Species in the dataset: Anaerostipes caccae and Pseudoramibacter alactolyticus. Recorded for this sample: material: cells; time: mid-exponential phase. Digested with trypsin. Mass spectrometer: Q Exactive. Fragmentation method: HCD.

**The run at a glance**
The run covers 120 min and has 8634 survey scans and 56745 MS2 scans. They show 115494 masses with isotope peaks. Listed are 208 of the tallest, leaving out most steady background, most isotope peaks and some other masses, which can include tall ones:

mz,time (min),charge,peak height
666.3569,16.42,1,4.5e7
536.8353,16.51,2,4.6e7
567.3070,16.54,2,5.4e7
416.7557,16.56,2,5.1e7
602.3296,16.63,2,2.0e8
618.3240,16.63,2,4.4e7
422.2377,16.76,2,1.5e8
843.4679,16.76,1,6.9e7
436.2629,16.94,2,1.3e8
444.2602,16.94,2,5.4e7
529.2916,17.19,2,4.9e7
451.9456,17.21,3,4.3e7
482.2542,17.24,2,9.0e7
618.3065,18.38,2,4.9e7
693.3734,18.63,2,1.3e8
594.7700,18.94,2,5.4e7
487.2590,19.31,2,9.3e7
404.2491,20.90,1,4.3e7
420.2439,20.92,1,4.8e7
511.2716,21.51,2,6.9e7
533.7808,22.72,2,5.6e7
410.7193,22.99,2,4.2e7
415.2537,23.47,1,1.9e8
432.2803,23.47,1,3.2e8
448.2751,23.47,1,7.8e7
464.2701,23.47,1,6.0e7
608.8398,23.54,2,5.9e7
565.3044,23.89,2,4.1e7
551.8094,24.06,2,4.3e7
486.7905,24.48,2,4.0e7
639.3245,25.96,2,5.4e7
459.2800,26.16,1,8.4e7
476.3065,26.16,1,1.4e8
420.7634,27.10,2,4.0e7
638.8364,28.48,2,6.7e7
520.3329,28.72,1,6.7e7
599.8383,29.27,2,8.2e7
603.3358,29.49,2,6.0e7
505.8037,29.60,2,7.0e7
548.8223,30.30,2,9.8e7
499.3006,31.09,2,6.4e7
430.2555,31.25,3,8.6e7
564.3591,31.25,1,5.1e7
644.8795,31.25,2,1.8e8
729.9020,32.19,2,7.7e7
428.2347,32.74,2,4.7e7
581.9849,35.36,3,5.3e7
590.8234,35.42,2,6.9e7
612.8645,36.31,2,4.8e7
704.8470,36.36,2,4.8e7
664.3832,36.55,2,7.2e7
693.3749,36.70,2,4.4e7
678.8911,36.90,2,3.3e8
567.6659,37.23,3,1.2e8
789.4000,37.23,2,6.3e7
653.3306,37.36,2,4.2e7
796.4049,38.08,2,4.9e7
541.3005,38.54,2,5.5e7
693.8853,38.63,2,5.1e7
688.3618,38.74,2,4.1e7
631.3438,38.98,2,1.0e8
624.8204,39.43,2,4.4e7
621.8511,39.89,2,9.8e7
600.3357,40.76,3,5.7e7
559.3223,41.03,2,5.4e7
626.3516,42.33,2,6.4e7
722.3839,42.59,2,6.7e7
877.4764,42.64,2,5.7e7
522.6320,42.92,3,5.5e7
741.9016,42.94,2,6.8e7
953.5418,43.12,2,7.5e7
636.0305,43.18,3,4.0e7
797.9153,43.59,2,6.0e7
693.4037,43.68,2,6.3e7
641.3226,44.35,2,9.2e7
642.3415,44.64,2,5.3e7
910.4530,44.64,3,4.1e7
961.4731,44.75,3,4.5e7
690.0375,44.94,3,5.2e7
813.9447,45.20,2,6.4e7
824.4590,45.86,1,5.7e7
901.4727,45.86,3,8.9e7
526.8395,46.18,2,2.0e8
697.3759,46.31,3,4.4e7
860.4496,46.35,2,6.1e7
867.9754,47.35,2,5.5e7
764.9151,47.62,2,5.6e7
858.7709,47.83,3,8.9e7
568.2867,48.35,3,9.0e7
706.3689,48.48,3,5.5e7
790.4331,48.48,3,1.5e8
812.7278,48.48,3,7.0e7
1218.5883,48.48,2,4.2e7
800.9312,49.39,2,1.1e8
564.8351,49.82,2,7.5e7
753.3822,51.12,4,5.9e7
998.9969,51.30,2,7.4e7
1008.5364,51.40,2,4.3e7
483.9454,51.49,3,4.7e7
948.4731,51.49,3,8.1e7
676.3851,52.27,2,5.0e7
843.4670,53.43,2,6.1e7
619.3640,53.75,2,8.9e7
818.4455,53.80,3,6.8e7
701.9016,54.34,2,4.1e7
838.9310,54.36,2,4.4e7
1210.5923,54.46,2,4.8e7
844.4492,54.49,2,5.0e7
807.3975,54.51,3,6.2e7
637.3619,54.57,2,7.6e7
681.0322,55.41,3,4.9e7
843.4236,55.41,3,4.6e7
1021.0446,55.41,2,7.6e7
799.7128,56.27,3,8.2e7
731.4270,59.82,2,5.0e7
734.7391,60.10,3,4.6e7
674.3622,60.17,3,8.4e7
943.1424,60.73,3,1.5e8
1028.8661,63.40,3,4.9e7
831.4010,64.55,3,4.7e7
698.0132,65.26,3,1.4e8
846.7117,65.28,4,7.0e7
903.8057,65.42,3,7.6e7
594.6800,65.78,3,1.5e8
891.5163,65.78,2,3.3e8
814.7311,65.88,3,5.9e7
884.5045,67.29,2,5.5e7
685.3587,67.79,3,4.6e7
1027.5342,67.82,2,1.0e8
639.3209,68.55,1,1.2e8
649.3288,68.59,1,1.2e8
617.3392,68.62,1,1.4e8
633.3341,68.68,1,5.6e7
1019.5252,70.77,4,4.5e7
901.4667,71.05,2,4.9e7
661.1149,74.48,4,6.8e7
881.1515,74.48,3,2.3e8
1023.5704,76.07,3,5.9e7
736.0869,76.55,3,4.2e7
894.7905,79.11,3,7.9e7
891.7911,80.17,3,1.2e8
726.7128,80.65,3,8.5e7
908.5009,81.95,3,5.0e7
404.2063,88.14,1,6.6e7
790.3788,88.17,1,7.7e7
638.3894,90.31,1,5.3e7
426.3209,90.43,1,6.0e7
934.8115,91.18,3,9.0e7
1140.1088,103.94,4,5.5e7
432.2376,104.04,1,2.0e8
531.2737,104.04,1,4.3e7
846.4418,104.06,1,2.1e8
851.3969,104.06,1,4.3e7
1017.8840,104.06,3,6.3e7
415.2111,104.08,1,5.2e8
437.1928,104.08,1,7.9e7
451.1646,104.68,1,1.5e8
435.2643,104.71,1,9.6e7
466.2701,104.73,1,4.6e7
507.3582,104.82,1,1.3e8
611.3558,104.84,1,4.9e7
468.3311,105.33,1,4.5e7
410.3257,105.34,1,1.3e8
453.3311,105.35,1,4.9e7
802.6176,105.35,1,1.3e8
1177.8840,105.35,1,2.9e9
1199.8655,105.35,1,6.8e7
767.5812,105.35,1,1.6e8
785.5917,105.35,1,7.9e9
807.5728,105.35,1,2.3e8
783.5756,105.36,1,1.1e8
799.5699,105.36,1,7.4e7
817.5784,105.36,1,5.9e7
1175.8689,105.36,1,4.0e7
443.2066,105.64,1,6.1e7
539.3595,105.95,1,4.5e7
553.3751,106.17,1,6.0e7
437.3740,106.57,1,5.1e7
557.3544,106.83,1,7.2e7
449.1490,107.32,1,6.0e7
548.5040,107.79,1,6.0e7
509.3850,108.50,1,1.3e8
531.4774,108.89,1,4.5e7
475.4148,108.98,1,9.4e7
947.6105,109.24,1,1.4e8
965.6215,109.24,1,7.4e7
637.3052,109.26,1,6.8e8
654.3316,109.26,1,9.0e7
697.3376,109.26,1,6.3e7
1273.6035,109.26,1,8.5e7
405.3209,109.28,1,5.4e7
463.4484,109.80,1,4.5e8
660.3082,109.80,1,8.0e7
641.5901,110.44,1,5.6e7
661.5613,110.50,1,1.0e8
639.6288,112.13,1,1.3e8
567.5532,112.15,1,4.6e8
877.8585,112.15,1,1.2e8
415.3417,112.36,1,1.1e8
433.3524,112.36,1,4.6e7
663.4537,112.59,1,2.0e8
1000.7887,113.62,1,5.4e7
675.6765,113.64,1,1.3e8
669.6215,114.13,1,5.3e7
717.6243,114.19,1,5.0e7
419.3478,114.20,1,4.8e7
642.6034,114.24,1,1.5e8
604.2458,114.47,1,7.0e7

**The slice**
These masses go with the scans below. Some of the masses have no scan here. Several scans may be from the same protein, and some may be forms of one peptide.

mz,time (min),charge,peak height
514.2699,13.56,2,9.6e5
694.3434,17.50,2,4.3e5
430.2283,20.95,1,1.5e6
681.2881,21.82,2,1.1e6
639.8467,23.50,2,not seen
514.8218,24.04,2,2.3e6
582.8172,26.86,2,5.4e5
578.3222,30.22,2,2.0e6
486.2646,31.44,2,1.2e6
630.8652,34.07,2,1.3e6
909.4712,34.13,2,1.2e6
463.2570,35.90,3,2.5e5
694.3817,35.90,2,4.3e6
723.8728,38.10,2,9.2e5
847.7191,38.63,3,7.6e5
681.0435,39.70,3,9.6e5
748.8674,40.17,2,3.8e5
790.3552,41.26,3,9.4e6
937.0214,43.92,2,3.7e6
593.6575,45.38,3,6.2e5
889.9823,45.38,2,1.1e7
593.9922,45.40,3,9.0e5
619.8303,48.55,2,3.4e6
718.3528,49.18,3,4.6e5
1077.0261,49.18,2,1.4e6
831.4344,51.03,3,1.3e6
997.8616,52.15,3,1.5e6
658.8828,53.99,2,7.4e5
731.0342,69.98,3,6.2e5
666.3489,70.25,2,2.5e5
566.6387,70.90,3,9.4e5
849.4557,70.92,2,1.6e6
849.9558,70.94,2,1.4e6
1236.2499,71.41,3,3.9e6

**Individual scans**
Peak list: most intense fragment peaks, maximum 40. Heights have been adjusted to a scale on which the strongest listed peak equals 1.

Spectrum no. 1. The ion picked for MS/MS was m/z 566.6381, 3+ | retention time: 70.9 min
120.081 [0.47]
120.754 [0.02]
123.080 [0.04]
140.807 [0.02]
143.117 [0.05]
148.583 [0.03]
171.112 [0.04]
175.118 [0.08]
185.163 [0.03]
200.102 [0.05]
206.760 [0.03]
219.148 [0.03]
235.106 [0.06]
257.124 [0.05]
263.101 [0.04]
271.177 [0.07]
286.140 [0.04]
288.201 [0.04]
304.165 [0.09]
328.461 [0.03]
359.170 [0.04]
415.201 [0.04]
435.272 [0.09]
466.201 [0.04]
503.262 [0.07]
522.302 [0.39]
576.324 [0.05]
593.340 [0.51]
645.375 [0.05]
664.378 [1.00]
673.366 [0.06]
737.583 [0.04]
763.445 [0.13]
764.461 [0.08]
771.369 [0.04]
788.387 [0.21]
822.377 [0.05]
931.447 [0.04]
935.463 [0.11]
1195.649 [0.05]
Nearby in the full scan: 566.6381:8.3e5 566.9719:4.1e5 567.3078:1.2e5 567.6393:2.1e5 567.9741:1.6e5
Proposed peptides:
* FGVAQGIDFVAASFIR: confident
What each peak is:
m/z 120.081: F immonium
m/z 143.117: internal VA-CO
m/z 171.112: internal VA
m/z 175.118: y1
m/z 200.102: internal AQ
m/z 235.106: internal SF
m/z 257.124: internal AQG
m/z 263.101: internal DF
m/z 271.177: y2-NH3
m/z 286.140: internal GID
m/z 288.201: y2
m/z 304.165: b3
m/z 435.272: y3
m/z 503.262: b5
m/z 522.302: y4
m/z 593.340: y5
m/z 645.375: a7
m/z 664.378: y6
m/z 673.366: b7
m/z 763.445: y7
m/z 771.369: b8-NH3
m/z 788.387: b8
m/z 935.463: b9
m/z 1195.649: y11

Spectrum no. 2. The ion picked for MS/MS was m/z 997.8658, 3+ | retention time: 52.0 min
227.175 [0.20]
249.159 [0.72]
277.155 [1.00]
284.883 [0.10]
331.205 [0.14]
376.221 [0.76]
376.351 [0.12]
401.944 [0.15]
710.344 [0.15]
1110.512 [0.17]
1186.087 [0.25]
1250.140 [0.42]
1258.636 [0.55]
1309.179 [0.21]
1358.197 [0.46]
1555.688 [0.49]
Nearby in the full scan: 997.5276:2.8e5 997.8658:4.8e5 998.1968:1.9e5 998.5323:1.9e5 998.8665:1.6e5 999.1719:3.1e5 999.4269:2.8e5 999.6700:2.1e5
Proposed peptides: none found

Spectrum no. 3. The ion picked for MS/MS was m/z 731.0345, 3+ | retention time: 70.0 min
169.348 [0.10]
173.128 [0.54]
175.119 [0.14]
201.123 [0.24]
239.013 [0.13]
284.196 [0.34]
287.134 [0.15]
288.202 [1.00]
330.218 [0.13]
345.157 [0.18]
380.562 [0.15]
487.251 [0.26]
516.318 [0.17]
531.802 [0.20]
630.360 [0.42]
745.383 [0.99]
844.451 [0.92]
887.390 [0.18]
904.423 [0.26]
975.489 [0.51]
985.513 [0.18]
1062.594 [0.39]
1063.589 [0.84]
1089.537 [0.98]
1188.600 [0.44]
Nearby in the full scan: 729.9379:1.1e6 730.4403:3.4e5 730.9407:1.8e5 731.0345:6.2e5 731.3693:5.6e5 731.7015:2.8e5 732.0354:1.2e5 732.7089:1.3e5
Proposed peptides:
* TVTNAVC(cam)SAVVNMVDNLDIR: confident
What each peak is:
m/z 173.128: a2
m/z 175.119: y1
m/z 201.123: b2
m/z 287.134: internal TNA
m/z 288.202: y2
m/z 345.157: internal VNM
m/z 487.251: b5
m/z 516.318: y4
m/z 630.360: y5
m/z 745.383: y6
m/z 844.451: y7
m/z 887.390: b9-NH3
m/z 904.423: b9
m/z 975.489: y8
m/z 1089.537: y9
m/z 1188.600: y10

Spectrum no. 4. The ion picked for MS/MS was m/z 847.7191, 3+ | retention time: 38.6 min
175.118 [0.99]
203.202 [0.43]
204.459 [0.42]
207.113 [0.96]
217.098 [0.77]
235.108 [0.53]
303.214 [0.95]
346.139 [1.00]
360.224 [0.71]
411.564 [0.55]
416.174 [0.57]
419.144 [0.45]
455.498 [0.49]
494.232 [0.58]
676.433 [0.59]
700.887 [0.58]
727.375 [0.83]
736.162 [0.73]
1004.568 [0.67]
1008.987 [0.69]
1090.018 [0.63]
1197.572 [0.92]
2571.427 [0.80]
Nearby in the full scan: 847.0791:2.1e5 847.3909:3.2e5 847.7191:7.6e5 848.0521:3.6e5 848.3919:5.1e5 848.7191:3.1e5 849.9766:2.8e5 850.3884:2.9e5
Proposed peptides:
* FSEC(cam)FETADQKEGM(ox)TAFLEKR as its M+1 isotope: fairly confident
What each peak is:
m/z 175.118: y1
m/z 207.113: a2
m/z 217.098: b2-H2O
m/z 235.108: b2
m/z 303.214: y2
m/z 346.139: b3-H2O
m/z 416.174: internal TADQ
m/z 727.375: y12 2+
m/z 1008.987: y17 2+

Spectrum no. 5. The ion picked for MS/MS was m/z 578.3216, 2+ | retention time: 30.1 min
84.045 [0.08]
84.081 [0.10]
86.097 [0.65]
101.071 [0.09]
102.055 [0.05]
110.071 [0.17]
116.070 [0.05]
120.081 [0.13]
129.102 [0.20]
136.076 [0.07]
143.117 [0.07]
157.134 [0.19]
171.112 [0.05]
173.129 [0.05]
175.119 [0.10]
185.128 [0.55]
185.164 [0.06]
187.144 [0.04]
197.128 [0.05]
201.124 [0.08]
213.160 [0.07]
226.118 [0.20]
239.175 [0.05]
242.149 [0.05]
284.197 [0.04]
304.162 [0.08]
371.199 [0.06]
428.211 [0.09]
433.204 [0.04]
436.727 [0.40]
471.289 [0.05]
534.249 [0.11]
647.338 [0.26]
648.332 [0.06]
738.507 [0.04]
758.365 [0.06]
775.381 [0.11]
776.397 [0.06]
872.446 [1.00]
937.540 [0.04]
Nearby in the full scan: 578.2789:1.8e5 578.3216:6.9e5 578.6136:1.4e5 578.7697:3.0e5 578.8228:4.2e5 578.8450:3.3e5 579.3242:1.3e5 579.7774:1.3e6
Proposed peptides:
* LAVPQLTEER: confident
What each peak is:
m/z 84.045: E-H2O immonium
m/z 86.097: L/I immonium
m/z 101.071: Q immonium
m/z 102.055: E immonium
m/z 143.117: internal AV-CO
m/z 157.134: a2
m/z 171.112: internal AV
m/z 175.119: y1
m/z 185.128: b2
m/z 197.128: internal VP
m/z 226.118: internal PQ
m/z 242.149: internal QL
m/z 284.197: b3
m/z 304.162: y2
m/z 428.211: y7-NH3 2+
m/z 433.204: y3
m/z 436.727: y7 2+
m/z 534.249: y4
m/z 647.338: y5
m/z 758.365: y6-NH3
m/z 872.446: y7

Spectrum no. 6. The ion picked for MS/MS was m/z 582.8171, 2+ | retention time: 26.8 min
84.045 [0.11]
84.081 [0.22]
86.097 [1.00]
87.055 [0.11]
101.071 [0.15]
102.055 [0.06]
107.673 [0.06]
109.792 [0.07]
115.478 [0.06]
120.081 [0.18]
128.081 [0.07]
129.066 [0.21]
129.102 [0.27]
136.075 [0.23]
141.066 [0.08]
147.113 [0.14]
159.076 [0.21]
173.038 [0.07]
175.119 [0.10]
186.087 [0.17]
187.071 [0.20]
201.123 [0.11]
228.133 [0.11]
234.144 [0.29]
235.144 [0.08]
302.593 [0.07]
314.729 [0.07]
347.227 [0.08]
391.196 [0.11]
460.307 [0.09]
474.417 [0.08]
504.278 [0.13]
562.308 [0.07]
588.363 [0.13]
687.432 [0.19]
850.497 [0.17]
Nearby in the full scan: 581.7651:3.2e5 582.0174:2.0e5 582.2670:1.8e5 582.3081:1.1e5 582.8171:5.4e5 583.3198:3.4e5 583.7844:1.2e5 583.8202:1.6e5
Proposed peptides:
* AGGEYVQIISK: confident
What each peak is:
m/z 84.045: E-H2O immonium
m/z 84.081: K-NH3 immonium
m/z 86.097: L/I immonium
m/z 101.071: a2
m/z 102.055: E immonium
m/z 129.066: b2
m/z 129.102: y1-H2O
m/z 136.075: Y immonium
m/z 147.113: y1
m/z 159.076: internal GE-CO
m/z 186.087: b3
m/z 187.071: internal GE
m/z 201.123: internal IS
m/z 228.133: internal VQ
m/z 234.144: y2
m/z 347.227: y3
m/z 391.196: internal YVQ
m/z 460.307: y4
m/z 504.278: internal YVQI
m/z 588.363: y5
m/z 687.432: y6
m/z 850.497: y7

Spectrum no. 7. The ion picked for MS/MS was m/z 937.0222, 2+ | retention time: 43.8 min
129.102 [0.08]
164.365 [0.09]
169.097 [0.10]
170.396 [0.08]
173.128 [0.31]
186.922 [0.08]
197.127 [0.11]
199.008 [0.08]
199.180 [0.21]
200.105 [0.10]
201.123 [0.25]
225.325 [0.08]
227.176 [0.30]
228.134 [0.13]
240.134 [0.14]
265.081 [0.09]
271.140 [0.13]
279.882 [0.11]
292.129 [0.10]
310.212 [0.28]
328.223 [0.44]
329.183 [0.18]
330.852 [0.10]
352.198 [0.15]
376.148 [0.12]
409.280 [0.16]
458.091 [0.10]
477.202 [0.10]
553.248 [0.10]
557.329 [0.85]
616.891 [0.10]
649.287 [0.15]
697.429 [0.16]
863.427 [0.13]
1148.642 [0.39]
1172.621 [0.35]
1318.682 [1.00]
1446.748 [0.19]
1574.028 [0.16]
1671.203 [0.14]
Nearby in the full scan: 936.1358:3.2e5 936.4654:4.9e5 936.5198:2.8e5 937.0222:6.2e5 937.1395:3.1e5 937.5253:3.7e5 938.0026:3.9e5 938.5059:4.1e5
Proposed peptides:
* LITVQPYDTTALPAIEK: fairly confident
What each peak is:
m/z 129.102: y1-H2O
m/z 169.097: internal PA
m/z 173.128: internal TV-CO
m/z 199.180: a2
m/z 201.123: internal TV
m/z 227.176: b2
m/z 228.134: internal VQ
m/z 310.212: b3-H2O
m/z 328.223: b3
m/z 329.183: internal TVQ
m/z 376.148: internal PYD
m/z 409.280: b4-H2O
m/z 557.329: y5
m/z 649.287: internal PYDTTA
m/z 1318.682: y12
m/z 1446.748: y13

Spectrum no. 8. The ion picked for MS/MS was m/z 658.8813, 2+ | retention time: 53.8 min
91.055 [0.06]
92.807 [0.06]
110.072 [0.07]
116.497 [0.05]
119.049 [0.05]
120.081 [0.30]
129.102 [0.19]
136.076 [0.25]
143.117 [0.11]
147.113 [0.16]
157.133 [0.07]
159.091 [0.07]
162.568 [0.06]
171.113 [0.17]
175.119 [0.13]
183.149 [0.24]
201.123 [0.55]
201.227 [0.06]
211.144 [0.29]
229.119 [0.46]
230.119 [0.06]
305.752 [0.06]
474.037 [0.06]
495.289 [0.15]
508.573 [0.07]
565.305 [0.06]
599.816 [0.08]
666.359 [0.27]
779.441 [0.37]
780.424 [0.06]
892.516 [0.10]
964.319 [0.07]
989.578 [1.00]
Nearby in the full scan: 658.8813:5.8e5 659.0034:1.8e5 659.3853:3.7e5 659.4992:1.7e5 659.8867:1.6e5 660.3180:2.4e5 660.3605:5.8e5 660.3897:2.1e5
Proposed peptides:
* DIVPLITNLYR: confident
What each peak is:
m/z 136.076: Y immonium
m/z 175.119: y1
m/z 183.149: internal PL-CO
m/z 201.123: a2
m/z 211.144: internal PL
m/z 229.119: b2
m/z 495.289: y8 2+
m/z 565.305: y4
m/z 666.359: y5
m/z 779.441: y6
m/z 892.516: y7
m/z 989.578: y8

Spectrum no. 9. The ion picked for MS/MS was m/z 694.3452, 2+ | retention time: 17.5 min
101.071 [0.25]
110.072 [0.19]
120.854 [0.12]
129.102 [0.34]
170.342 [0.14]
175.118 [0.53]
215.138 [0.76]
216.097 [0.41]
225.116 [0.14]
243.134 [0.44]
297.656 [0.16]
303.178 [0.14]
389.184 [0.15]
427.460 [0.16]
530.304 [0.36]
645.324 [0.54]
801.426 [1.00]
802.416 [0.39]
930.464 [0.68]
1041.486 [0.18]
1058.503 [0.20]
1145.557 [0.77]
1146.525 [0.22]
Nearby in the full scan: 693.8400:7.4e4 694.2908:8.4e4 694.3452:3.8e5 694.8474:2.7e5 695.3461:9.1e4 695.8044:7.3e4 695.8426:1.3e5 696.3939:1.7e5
Proposed peptides:
* IESQEGVDNIQR: confident
What each peak is:
m/z 101.071: Q immonium
m/z 175.118: y1
m/z 215.138: a2
m/z 216.097: internal SQ
m/z 243.134: b2
m/z 303.178: y2
m/z 530.304: y4
m/z 645.324: y5
m/z 801.426: y7
m/z 930.464: y8
m/z 1041.486: y9-NH3
m/z 1145.557: y10

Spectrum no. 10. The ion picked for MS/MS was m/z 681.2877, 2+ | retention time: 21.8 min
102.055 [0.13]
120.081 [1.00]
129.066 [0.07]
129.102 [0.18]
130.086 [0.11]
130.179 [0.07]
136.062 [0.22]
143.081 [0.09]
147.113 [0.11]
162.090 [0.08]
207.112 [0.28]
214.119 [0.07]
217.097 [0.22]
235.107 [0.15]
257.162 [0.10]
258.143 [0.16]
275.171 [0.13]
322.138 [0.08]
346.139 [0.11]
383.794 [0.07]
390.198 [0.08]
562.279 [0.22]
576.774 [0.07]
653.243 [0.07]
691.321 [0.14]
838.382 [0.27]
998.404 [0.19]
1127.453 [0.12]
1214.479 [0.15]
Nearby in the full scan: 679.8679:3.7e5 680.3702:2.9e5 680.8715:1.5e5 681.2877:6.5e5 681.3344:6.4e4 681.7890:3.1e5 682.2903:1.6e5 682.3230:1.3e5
Proposed peptides:
* FSEC(cam)FETADQK: confident
What each peak is:
m/z 102.055: E immonium
m/z 120.081: F immonium
m/z 129.102: y1-H2O
m/z 130.086: y1-NH3
m/z 147.113: y1
m/z 207.112: a2
m/z 217.097: b2-H2O
m/z 235.107: b2
m/z 257.162: y2-H2O
m/z 258.143: y2-NH3
m/z 275.171: y2
m/z 346.139: b3-H2O
m/z 390.198: y3
m/z 562.279: y5
m/z 653.243: b5-H2O
m/z 691.321: y6
m/z 838.382: y7
m/z 998.404: y8
m/z 1127.453: y9
m/z 1214.479: y10

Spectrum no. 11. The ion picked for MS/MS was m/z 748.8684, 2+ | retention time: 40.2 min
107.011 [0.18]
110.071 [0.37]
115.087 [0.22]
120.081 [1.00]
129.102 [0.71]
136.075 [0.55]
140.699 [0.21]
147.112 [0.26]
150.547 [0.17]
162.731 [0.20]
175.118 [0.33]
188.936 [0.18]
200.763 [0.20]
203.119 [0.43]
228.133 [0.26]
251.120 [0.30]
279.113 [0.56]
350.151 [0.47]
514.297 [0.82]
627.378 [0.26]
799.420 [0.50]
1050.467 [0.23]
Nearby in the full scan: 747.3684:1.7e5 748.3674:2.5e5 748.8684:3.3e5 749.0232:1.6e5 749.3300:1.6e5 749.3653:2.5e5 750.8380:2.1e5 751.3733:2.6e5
Proposed peptides:
* FMAAFEGDIPGAAAK as its M+1 isotope: fairly confident
What each peak is:
m/z 120.081: F immonium
m/z 129.102: y1-H2O
m/z 147.112: y1
m/z 251.120: a2
m/z 279.113: b2
m/z 350.151: b3
m/z 514.297: y6
m/z 627.378: y7
m/z 799.420: y9

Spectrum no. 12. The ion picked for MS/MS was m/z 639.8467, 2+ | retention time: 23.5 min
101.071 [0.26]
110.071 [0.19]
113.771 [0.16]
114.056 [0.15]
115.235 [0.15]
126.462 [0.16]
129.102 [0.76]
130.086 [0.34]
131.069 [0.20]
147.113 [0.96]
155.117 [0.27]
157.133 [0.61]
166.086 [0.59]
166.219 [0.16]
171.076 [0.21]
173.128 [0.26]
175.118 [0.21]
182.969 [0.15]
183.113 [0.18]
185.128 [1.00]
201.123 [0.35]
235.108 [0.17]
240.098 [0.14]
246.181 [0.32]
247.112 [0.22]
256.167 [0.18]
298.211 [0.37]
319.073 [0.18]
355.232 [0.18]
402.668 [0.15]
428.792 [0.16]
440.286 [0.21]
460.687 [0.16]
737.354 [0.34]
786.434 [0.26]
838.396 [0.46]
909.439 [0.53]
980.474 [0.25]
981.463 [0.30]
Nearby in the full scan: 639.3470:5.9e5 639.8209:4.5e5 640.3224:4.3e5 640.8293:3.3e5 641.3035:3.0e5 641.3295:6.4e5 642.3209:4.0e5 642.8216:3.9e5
Proposed peptides:
* AIIAATSGGYTPR as its M+1 isotope: confident
What each peak is:
m/z 157.133: a2
m/z 175.118: y1
m/z 185.128: b2
m/z 256.167: internal IAA
m/z 298.211: b3
m/z 440.286: b5
m/z 737.354: y7
m/z 838.396: y8
m/z 909.439: y9
m/z 980.474: y10

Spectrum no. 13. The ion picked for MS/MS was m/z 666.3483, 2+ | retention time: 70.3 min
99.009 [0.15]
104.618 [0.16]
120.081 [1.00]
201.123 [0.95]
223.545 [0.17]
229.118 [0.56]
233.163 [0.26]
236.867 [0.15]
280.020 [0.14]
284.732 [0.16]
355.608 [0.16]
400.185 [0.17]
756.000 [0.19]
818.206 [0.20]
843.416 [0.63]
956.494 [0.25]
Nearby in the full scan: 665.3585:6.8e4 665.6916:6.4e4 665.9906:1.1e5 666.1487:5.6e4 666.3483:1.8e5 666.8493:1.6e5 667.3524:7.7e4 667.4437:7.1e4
Proposed peptides:
* DLFISFSDIFK: leaning
What each peak is:
m/z 120.081: F immonium
m/z 201.123: a2
m/z 229.118: b2
m/z 843.416: y7
m/z 956.494: y8

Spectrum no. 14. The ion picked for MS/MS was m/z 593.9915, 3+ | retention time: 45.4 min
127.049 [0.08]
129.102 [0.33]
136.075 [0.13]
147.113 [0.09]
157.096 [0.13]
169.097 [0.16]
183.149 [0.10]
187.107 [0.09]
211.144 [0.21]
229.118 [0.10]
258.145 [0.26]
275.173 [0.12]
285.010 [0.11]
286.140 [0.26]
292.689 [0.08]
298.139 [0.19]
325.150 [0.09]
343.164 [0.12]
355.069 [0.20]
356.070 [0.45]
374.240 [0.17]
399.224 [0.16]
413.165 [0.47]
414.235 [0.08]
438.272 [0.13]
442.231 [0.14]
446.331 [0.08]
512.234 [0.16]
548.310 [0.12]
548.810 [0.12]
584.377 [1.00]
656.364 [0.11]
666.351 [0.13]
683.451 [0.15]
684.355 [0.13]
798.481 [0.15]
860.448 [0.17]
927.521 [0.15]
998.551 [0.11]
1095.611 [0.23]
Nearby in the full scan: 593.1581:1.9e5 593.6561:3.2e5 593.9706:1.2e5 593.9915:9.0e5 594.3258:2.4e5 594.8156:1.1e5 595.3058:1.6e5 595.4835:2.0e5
Proposed peptides:
* GDLGVEIPAEDVPLVQK as its M+1 isotope: confident
What each peak is:
m/z 129.102: y1-H2O
m/z 147.113: y1
m/z 157.096: internal GV
m/z 169.097: internal PA
m/z 183.149: internal IP-CO
m/z 211.144: internal IP
m/z 229.118: internal DL
m/z 258.145: a3
m/z 275.173: y2
m/z 286.140: b3
m/z 292.689: y5 2+
m/z 298.139: internal PAE
m/z 325.150: b4-H2O
m/z 343.164: b4
m/z 374.240: y3
m/z 399.224: internal LGVE
m/z 413.165: internal PAED
m/z 414.235: a5
m/z 438.272: internal PLVQ
m/z 442.231: b5
m/z 512.234: internal PAEDV
m/z 548.310: y10 2+
m/z 548.810: y10 2+ iso1
m/z 584.377: y5
m/z 656.364: a7
m/z 666.351: b7-H2O
m/z 683.451: y6
m/z 684.355: b7
m/z 798.481: y7
m/z 927.521: y8
m/z 998.551: y9
m/z 1095.611: y10

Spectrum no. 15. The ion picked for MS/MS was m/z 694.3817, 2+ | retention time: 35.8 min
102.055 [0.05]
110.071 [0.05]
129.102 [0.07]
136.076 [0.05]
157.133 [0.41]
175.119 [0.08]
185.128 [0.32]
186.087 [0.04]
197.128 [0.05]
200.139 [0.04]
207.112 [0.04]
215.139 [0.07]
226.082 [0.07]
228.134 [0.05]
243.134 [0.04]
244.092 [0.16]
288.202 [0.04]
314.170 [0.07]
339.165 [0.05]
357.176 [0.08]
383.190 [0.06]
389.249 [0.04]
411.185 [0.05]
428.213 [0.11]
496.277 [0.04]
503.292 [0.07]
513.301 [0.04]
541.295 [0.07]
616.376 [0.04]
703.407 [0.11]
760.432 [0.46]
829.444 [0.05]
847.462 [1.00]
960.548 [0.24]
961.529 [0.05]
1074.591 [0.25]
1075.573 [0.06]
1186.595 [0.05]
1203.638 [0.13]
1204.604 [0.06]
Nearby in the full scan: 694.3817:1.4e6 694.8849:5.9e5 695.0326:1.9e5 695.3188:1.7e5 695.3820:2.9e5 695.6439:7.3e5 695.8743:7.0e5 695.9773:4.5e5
Proposed peptides:
* ALENLSGSLNTLR: confident
What each peak is:
m/z 102.055: E immonium
m/z 157.133: a2
m/z 175.119: y1
m/z 185.128: b2
m/z 197.128: internal TL-H2O
m/z 200.139: internal NL-CO
m/z 215.139: internal TL
m/z 226.082: internal EN-H2O
m/z 228.134: internal NL
m/z 243.134: internal LE
m/z 244.092: internal EN
m/z 288.202: y2
m/z 314.170: b3
m/z 339.165: internal LEN-H2O
m/z 357.176: internal LEN
m/z 389.249: y3
m/z 411.185: b4-NH3
m/z 428.213: b4
m/z 503.292: y4
m/z 513.301: a5
m/z 541.295: b5
m/z 616.376: y5
m/z 703.407: y6
m/z 760.432: y7
m/z 829.444: y8-H2O
m/z 847.462: y8
m/z 960.548: y9
m/z 1074.591: y10
m/z 1186.595: y11-NH3
m/z 1203.638: y11

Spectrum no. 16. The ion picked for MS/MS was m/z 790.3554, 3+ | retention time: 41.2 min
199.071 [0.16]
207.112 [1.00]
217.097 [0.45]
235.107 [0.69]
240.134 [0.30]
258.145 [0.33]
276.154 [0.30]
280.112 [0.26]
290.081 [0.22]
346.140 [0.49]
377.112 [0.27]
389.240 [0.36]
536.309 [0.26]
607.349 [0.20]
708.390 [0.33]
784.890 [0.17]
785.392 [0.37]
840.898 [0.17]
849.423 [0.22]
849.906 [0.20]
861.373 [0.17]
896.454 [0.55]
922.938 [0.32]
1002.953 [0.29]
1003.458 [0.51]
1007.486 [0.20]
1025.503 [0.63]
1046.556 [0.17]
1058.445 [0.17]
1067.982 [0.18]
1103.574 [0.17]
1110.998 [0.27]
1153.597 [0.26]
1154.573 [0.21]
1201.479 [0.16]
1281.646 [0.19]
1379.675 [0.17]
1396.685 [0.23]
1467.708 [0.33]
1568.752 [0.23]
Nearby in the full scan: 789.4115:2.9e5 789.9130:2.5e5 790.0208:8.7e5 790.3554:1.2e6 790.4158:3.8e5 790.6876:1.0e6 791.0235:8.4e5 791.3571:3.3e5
Proposed peptides:
* FSEC(cam)FETADQKEGMTAFLEK as its M+1 isotope: confident
What each peak is:
m/z 207.112: a2
m/z 217.097: b2-H2O
m/z 235.107: b2
m/z 258.145: y2-H2O
m/z 276.154: y2
m/z 290.081: internal EC(cam)
m/z 346.140: b3-H2O
m/z 377.112: internal SEC(cam)
m/z 389.240: y3
m/z 536.309: y4
m/z 607.349: y5
m/z 708.390: y6
m/z 784.890: y14 2+
m/z 785.392: y14 2+ iso1
m/z 840.898: y15-NH3 2+
m/z 896.454: y8
m/z 922.938: y16 2+
m/z 1002.953: y17 2+
m/z 1003.458: y17 2+ iso1
m/z 1007.486: y9-H2O
m/z 1025.503: y9
m/z 1110.998: y19 2+
m/z 1153.597: y10
m/z 1281.646: y11
m/z 1379.675: y12-NH3
m/z 1396.685: y12
m/z 1467.708: y13
m/z 1568.752: y14

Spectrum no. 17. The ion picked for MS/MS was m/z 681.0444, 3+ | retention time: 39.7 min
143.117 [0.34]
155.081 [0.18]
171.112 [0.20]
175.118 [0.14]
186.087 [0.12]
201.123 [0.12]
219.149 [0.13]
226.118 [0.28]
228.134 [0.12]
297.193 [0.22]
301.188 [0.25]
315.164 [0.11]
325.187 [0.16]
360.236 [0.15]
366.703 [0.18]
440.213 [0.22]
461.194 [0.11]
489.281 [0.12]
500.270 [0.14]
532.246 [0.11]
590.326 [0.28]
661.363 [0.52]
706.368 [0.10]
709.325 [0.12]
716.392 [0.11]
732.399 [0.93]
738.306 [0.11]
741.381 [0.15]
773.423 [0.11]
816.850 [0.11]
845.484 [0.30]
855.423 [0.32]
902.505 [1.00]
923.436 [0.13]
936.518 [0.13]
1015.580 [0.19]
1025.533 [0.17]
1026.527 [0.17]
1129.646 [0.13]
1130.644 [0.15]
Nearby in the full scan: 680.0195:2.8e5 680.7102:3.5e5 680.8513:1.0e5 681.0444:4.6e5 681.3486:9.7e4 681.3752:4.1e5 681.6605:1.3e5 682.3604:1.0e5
Proposed peptides:
* AVPGAVDTSLNLGIAATEGKR as its M+1 isotope: confident
What each peak is:
m/z 143.117: a2
m/z 155.081: internal PG
m/z 171.112: b2
m/z 175.118: y1
m/z 201.123: internal SL
m/z 226.118: internal PGA
m/z 228.134: internal LN
m/z 297.193: a4
m/z 315.164: internal SLN
m/z 325.187: b4
m/z 360.236: y3
m/z 366.703: y7 2+
m/z 440.213: internal PGAVD
m/z 489.281: y4
m/z 590.326: y5
m/z 661.363: y6
m/z 732.399: y7
m/z 773.423: y15 2+
m/z 845.484: y8
m/z 902.505: y9
m/z 1015.580: y10
m/z 1025.533: b11
m/z 1026.527: b11 iso1

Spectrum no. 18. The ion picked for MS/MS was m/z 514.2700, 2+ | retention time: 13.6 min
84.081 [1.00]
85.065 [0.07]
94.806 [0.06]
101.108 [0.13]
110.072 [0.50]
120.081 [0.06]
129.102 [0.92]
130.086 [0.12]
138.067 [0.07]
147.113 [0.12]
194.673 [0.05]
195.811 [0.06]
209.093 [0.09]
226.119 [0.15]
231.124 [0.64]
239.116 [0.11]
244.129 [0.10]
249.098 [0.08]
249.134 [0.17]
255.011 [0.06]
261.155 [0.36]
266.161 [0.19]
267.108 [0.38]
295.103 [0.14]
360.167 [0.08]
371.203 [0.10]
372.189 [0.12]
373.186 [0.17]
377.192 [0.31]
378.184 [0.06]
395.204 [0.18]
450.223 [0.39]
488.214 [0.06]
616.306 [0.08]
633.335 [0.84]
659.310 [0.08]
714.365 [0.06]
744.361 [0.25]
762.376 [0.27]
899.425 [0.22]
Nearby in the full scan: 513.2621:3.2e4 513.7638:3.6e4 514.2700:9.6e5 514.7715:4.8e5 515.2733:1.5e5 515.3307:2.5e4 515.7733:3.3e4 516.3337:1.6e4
Proposed peptides:
* KHEPFQNK: confident
What each peak is:
m/z 84.081: K-NH3 immonium
m/z 101.108: a1
m/z 110.072: H immonium
m/z 120.081: F immonium
m/z 129.102: y1-H2O
m/z 130.086: y1-NH3
m/z 147.113: y1
m/z 239.116: internal HE-CO
m/z 244.129: y2-NH3
m/z 249.098: internal HE-H2O
m/z 249.134: b2-NH3
m/z 261.155: y2
m/z 266.161: b2
m/z 267.108: internal HE
m/z 371.203: y3-H2O
m/z 372.189: y3-NH3
m/z 373.186: internal PFQ
m/z 377.192: b3-H2O
m/z 395.204: b3
m/z 450.223: y7 2+
m/z 616.306: y5-NH3
m/z 633.335: y5
m/z 744.361: y6-H2O
m/z 762.376: y6

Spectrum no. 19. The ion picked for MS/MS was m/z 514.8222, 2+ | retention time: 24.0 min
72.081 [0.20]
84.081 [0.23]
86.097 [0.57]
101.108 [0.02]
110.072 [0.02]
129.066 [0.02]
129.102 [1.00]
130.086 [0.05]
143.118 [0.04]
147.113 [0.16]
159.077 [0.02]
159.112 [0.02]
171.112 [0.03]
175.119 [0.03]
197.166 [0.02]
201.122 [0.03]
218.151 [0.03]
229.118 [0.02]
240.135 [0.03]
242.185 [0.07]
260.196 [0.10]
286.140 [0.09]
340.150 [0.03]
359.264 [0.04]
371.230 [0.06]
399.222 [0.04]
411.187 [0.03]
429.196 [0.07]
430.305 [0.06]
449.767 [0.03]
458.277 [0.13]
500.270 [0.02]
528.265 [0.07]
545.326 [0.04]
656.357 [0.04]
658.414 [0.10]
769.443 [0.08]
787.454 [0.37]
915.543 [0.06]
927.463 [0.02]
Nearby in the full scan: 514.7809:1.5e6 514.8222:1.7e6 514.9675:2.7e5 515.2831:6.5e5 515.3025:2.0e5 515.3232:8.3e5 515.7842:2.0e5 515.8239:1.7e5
Proposed peptides:
* IKEIDAVLK: confident
What each peak is:
m/z 72.081: V immonium
m/z 84.081: K-NH3 immonium
m/z 86.097: L/I immonium
m/z 101.108: K immonium
m/z 129.102: y1-H2O
m/z 130.086: y1-NH3
m/z 143.118: internal AV-CO
m/z 147.113: y1
m/z 171.112: internal AV
m/z 201.122: internal ID-CO
m/z 229.118: internal ID
m/z 242.185: b2
m/z 260.196: y2
m/z 286.140: internal DAV
m/z 359.264: y3
m/z 371.230: b3
m/z 399.222: internal IDAV
m/z 429.196: internal EIDA
m/z 430.305: y4
m/z 449.767: y8-NH3 2+
m/z 458.277: y8 2+
m/z 545.326: y5
m/z 658.414: y6
m/z 769.443: b7
m/z 787.454: y7
m/z 915.543: y8

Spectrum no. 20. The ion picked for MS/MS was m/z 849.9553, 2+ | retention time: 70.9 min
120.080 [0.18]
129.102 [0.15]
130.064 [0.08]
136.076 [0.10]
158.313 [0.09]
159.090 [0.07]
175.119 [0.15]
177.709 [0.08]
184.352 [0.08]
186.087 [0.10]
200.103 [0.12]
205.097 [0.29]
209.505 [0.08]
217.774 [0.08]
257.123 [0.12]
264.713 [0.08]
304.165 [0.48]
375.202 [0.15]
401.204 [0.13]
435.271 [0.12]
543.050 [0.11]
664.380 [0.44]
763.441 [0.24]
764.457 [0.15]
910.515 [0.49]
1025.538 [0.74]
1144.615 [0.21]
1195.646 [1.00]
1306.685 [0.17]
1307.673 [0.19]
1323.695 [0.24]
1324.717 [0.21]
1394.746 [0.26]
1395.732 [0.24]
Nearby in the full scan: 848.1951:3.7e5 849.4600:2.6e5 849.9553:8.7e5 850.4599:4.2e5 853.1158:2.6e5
Proposed peptides:
* FGVAQGIDFVAASFIR as its M+1 isotope: confident
What each peak is:
m/z 120.080: F immonium
m/z 175.119: y1
m/z 186.087: internal QG
m/z 200.103: internal AQ
m/z 205.097: b2
m/z 257.123: internal AQG
m/z 304.165: b3
m/z 375.202: b4
m/z 435.271: y3
m/z 664.380: y6
m/z 763.441: y7
m/z 910.515: y8
m/z 1025.538: y9
m/z 1195.646: y11
m/z 1306.685: y12-NH3
m/z 1323.695: y12
m/z 1394.746: y13

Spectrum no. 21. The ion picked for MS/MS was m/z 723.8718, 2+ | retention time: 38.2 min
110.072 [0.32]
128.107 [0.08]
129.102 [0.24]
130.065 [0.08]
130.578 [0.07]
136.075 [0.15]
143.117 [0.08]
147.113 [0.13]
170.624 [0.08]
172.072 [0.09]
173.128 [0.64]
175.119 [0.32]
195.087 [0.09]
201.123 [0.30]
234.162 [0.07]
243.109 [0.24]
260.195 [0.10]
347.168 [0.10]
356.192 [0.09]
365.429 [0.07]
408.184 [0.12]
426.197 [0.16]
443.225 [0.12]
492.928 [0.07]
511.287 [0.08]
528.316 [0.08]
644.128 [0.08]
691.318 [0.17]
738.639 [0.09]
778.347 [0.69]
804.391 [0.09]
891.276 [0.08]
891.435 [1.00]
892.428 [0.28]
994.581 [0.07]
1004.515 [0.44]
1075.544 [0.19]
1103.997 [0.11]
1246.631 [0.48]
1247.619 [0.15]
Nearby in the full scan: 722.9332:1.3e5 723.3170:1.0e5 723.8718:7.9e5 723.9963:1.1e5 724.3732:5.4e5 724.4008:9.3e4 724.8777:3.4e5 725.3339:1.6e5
Proposed peptides:
* TVGNAILSGMGVGDR: confident
What each peak is:
m/z 172.072: internal GN
m/z 173.128: a2
m/z 175.119: y1
m/z 201.123: b2
m/z 243.109: internal GNA
m/z 347.168: y3
m/z 356.192: internal GNAI
m/z 426.197: b5-NH3
m/z 443.225: b5
m/z 691.318: y7
m/z 778.347: y8
m/z 891.435: y9
m/z 1004.515: y10
m/z 1075.544: y11
m/z 1246.631: y13

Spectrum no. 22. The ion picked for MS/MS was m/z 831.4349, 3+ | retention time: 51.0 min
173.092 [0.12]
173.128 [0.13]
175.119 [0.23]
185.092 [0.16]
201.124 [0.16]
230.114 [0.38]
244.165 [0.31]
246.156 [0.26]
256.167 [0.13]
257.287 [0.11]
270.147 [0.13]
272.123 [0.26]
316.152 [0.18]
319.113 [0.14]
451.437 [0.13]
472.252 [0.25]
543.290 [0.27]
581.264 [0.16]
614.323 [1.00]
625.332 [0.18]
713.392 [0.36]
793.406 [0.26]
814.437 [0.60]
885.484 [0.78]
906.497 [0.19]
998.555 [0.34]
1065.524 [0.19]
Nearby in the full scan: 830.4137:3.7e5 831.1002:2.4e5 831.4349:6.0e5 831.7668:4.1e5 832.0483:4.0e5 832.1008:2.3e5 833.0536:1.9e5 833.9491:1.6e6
Proposed peptides:
* VTVDYYGAPTAINQLATVAAPEAR as its M+1 isotope: fairly confident
What each peak is:
m/z 173.092: internal TA
m/z 173.128: a2
m/z 175.119: y1
m/z 201.124: b2
m/z 246.156: y2
m/z 270.147: internal APT
m/z 316.152: internal TVD
m/z 472.252: y4
m/z 543.290: y5
m/z 614.323: y6
m/z 625.332: internal PTAINQ
m/z 713.392: y7
m/z 814.437: y8
m/z 885.484: y9
m/z 998.555: y10

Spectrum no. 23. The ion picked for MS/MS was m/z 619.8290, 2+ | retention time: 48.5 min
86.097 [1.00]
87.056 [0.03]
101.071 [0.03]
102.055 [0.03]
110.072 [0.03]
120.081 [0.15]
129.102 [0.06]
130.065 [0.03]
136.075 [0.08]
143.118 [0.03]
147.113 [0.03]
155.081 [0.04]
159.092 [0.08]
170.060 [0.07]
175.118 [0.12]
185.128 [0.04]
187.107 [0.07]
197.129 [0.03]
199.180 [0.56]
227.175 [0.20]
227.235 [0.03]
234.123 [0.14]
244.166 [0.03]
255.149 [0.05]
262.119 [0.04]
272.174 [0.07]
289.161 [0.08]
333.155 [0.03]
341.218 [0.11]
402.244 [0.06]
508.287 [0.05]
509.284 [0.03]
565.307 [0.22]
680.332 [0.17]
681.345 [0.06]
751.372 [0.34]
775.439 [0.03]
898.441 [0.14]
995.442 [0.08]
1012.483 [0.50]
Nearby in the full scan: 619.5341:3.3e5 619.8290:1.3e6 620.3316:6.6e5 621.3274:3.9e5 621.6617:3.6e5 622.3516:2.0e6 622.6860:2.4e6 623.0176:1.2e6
Proposed peptides:
* LINFADYLGGR: confident
What each peak is:
m/z 86.097: L/I immonium
m/z 87.056: N immonium
m/z 120.081: F immonium
m/z 136.075: Y immonium
m/z 175.118: y1
m/z 199.180: a2
m/z 227.175: b2
m/z 234.123: internal NF-CO
m/z 262.119: internal NF
m/z 289.161: y3
m/z 333.155: internal NFA
m/z 341.218: b3
m/z 402.244: y4
m/z 565.307: y5
m/z 680.332: y6
m/z 751.372: y7
m/z 898.441: y8
m/z 1012.483: y9

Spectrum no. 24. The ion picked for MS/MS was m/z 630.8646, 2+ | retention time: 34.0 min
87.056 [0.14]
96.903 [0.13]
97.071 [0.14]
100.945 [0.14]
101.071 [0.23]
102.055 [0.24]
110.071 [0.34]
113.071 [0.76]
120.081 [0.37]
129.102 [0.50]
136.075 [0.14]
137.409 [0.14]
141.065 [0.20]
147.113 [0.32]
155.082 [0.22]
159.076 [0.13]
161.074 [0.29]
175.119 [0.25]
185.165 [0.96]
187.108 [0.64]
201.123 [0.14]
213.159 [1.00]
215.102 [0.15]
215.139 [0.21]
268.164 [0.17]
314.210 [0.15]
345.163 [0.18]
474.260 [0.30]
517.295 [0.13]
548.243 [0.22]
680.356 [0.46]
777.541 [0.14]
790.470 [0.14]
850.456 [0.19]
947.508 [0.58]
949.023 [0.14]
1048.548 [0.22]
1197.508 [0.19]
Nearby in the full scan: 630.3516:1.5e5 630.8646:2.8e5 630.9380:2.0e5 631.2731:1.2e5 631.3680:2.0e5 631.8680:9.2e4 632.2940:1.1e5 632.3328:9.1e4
Proposed peptides:
* VITPGIYGAIEK: confident
What each peak is:
m/z 102.055: E immonium
m/z 129.102: y1-H2O
m/z 136.075: Y immonium
m/z 147.113: y1
m/z 155.082: internal PG
m/z 185.165: a2
m/z 213.159: b2
m/z 215.139: internal IT
m/z 268.164: internal PGI
m/z 314.210: b3
m/z 474.260: y9 2+
m/z 517.295: y5
m/z 680.356: y6
m/z 850.456: y8
m/z 947.508: y9
m/z 1048.548: y10

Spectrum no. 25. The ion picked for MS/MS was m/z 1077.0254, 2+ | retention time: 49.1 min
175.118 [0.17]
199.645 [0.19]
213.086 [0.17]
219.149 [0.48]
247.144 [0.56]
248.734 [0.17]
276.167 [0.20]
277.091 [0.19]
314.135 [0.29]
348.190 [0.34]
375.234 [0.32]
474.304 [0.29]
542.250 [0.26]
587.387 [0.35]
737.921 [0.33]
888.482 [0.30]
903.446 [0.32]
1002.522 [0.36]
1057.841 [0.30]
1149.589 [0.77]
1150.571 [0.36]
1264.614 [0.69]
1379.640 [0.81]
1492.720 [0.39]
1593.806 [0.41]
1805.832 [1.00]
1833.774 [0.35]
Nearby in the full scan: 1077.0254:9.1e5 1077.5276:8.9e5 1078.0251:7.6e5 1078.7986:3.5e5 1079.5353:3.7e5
Proposed peptides:
* FVTPDTLDDFNEGDIVVTR: confident
What each peak is:
m/z 175.118: y1
m/z 213.086: internal PD
m/z 219.149: a2
m/z 247.144: b2
m/z 276.167: y2
m/z 314.135: internal TPD
m/z 348.190: b3
m/z 375.234: y3
m/z 474.304: y4
m/z 587.387: y5
m/z 888.482: y8
m/z 1002.522: y9
m/z 1149.589: y10
m/z 1264.614: y11
m/z 1379.640: y12
m/z 1492.720: y13
m/z 1805.832: y16

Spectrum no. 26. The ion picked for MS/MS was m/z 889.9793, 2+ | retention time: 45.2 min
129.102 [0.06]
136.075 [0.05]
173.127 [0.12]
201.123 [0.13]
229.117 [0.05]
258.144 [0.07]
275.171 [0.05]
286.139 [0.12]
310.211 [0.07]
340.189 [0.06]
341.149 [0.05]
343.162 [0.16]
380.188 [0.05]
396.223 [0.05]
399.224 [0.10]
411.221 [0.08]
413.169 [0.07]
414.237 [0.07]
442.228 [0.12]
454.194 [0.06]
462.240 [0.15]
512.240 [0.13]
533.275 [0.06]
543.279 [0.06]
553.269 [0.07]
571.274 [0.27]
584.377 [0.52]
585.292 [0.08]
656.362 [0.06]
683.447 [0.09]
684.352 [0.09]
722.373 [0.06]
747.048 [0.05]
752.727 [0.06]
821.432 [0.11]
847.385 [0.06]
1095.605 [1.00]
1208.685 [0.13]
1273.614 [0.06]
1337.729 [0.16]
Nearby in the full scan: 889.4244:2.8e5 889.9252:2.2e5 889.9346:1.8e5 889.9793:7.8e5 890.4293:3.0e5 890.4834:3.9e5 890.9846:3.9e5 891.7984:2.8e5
Proposed peptides:
* GDLGVEIPAEDVPLVQK: confident
What each peak is:
m/z 129.102: y1-H2O
m/z 201.123: internal DL-CO
m/z 229.117: internal DL
m/z 258.144: a3
m/z 275.171: y2
m/z 286.139: b3
m/z 310.211: internal VPL
m/z 340.189: internal EIP
m/z 343.162: b4
m/z 399.224: internal LGVE
m/z 411.221: internal EIPA
m/z 413.169: internal PAED
m/z 414.237: a5
m/z 442.228: b5
m/z 543.279: a6
m/z 553.269: b6-H2O
m/z 571.274: b6
m/z 584.377: y5
m/z 656.362: a7
m/z 683.447: y6
m/z 684.352: b7
m/z 1095.605: y10
m/z 1208.685: y11
m/z 1337.729: y12

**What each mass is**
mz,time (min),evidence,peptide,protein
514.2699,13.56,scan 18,KHEPFQNK,crt
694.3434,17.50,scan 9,IESQEGVDNIQR,pyk
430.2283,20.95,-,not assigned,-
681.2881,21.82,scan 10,FSEC(cam)FETADQK,crt
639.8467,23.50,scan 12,AIIAATSGGYTPR as its M+1 isotope,pyk
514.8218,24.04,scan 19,IKEIDAVLK,frr
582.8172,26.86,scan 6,AGGEYVQIISK,pyk
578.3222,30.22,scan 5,LAVPQLTEER,frr
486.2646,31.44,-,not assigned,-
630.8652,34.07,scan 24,VITPGIYGAIEK,pyk
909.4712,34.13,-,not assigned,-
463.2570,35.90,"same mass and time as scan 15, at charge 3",ALENLSGSLNTLR,frr
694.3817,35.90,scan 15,ALENLSGSLNTLR,frr
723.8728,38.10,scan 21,TVGNAILSGMGVGDR,pyk
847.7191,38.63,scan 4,FSEC(cam)FETADQKEGM(ox)TAFLEKR as its M+1 isotope,crt
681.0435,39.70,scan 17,AVPGAVDTSLNLGIAATEGKR as its M+1 isotope,pepD
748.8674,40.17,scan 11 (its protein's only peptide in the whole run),FMAAFEGDIPGAAAK as its M+1 isotope,luxS (rests on one peptide)
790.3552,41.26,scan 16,FSEC(cam)FETADQKEGMTAFLEK as its M+1 isotope,crt
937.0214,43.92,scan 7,LITVQPYDTTALPAIEK,frr
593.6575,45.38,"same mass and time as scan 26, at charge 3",GDLGVEIPAEDVPLVQK,pyk
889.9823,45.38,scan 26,GDLGVEIPAEDVPLVQK,pyk
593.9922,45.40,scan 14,GDLGVEIPAEDVPLVQK as its M+1 isotope,pyk
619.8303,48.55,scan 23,LINFADYLGGR,pepD
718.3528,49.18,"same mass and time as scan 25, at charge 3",FVTPDTLDDFNEGDIVVTR,pyk
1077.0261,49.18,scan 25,FVTPDTLDDFNEGDIVVTR,pyk
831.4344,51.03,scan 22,VTVDYYGAPTAINQLATVAAPEAR as its M+1 isotope,frr
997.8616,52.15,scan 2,not assigned,-
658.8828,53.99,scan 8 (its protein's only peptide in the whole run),DIVPLITNLYR,luxS (rests on one peptide)
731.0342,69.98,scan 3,TVTNAVC(cam)SAVVNMVDNLDIR,pyk
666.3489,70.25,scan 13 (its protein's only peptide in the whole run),DLFISFSDIFK (uncertain),"Putative restriction endonuclease domain-containing protein (E6MFP1), if the peptide is right (rests on one peptide)"
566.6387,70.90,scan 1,FGVAQGIDFVAASFIR,pyk
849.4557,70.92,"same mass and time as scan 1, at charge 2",FGVAQGIDFVAASFIR,pyk
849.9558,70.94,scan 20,FGVAQGIDFVAASFIR as its M+1 isotope,pyk
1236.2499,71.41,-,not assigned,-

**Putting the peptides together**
- Scans 1, 3, 6, 9, 12, 14, 20, 21, 24, 25 and 26: 9 peptides of Pyruvate kinase (pyk, E6MFV3). These scans cover residues 184-199, 214-236, 249-265, 357-389, 474-488 and 496-526 of its 588 residues.
- Scans 4, 10, 16 and 18: 4 peptides of short-chain-enoyl-CoA hydratase (crt, E6MHW1). These scans cover residues 230-258 of its 258 residues.
- Scans 5, 7, 15, 19 and 22: 5 peptides of Ribosome-recycling factor (frr, E6MF54). These scans cover residues 16-28, 40-80, 100-109 and 168-176 of its 185 residues.
- Scans 8 and 11: 2 peptides of S-ribosylhomocysteine lyase (luxS, E6ME56). These scans cover residues 102-127 of its 164 residues.
- Scans 17 and 23: 2 peptides of Cytosol non-specific dipeptidase (pepD, E6MHF6). These scans cover residues 340-360 and 382-392 of its 486 residues.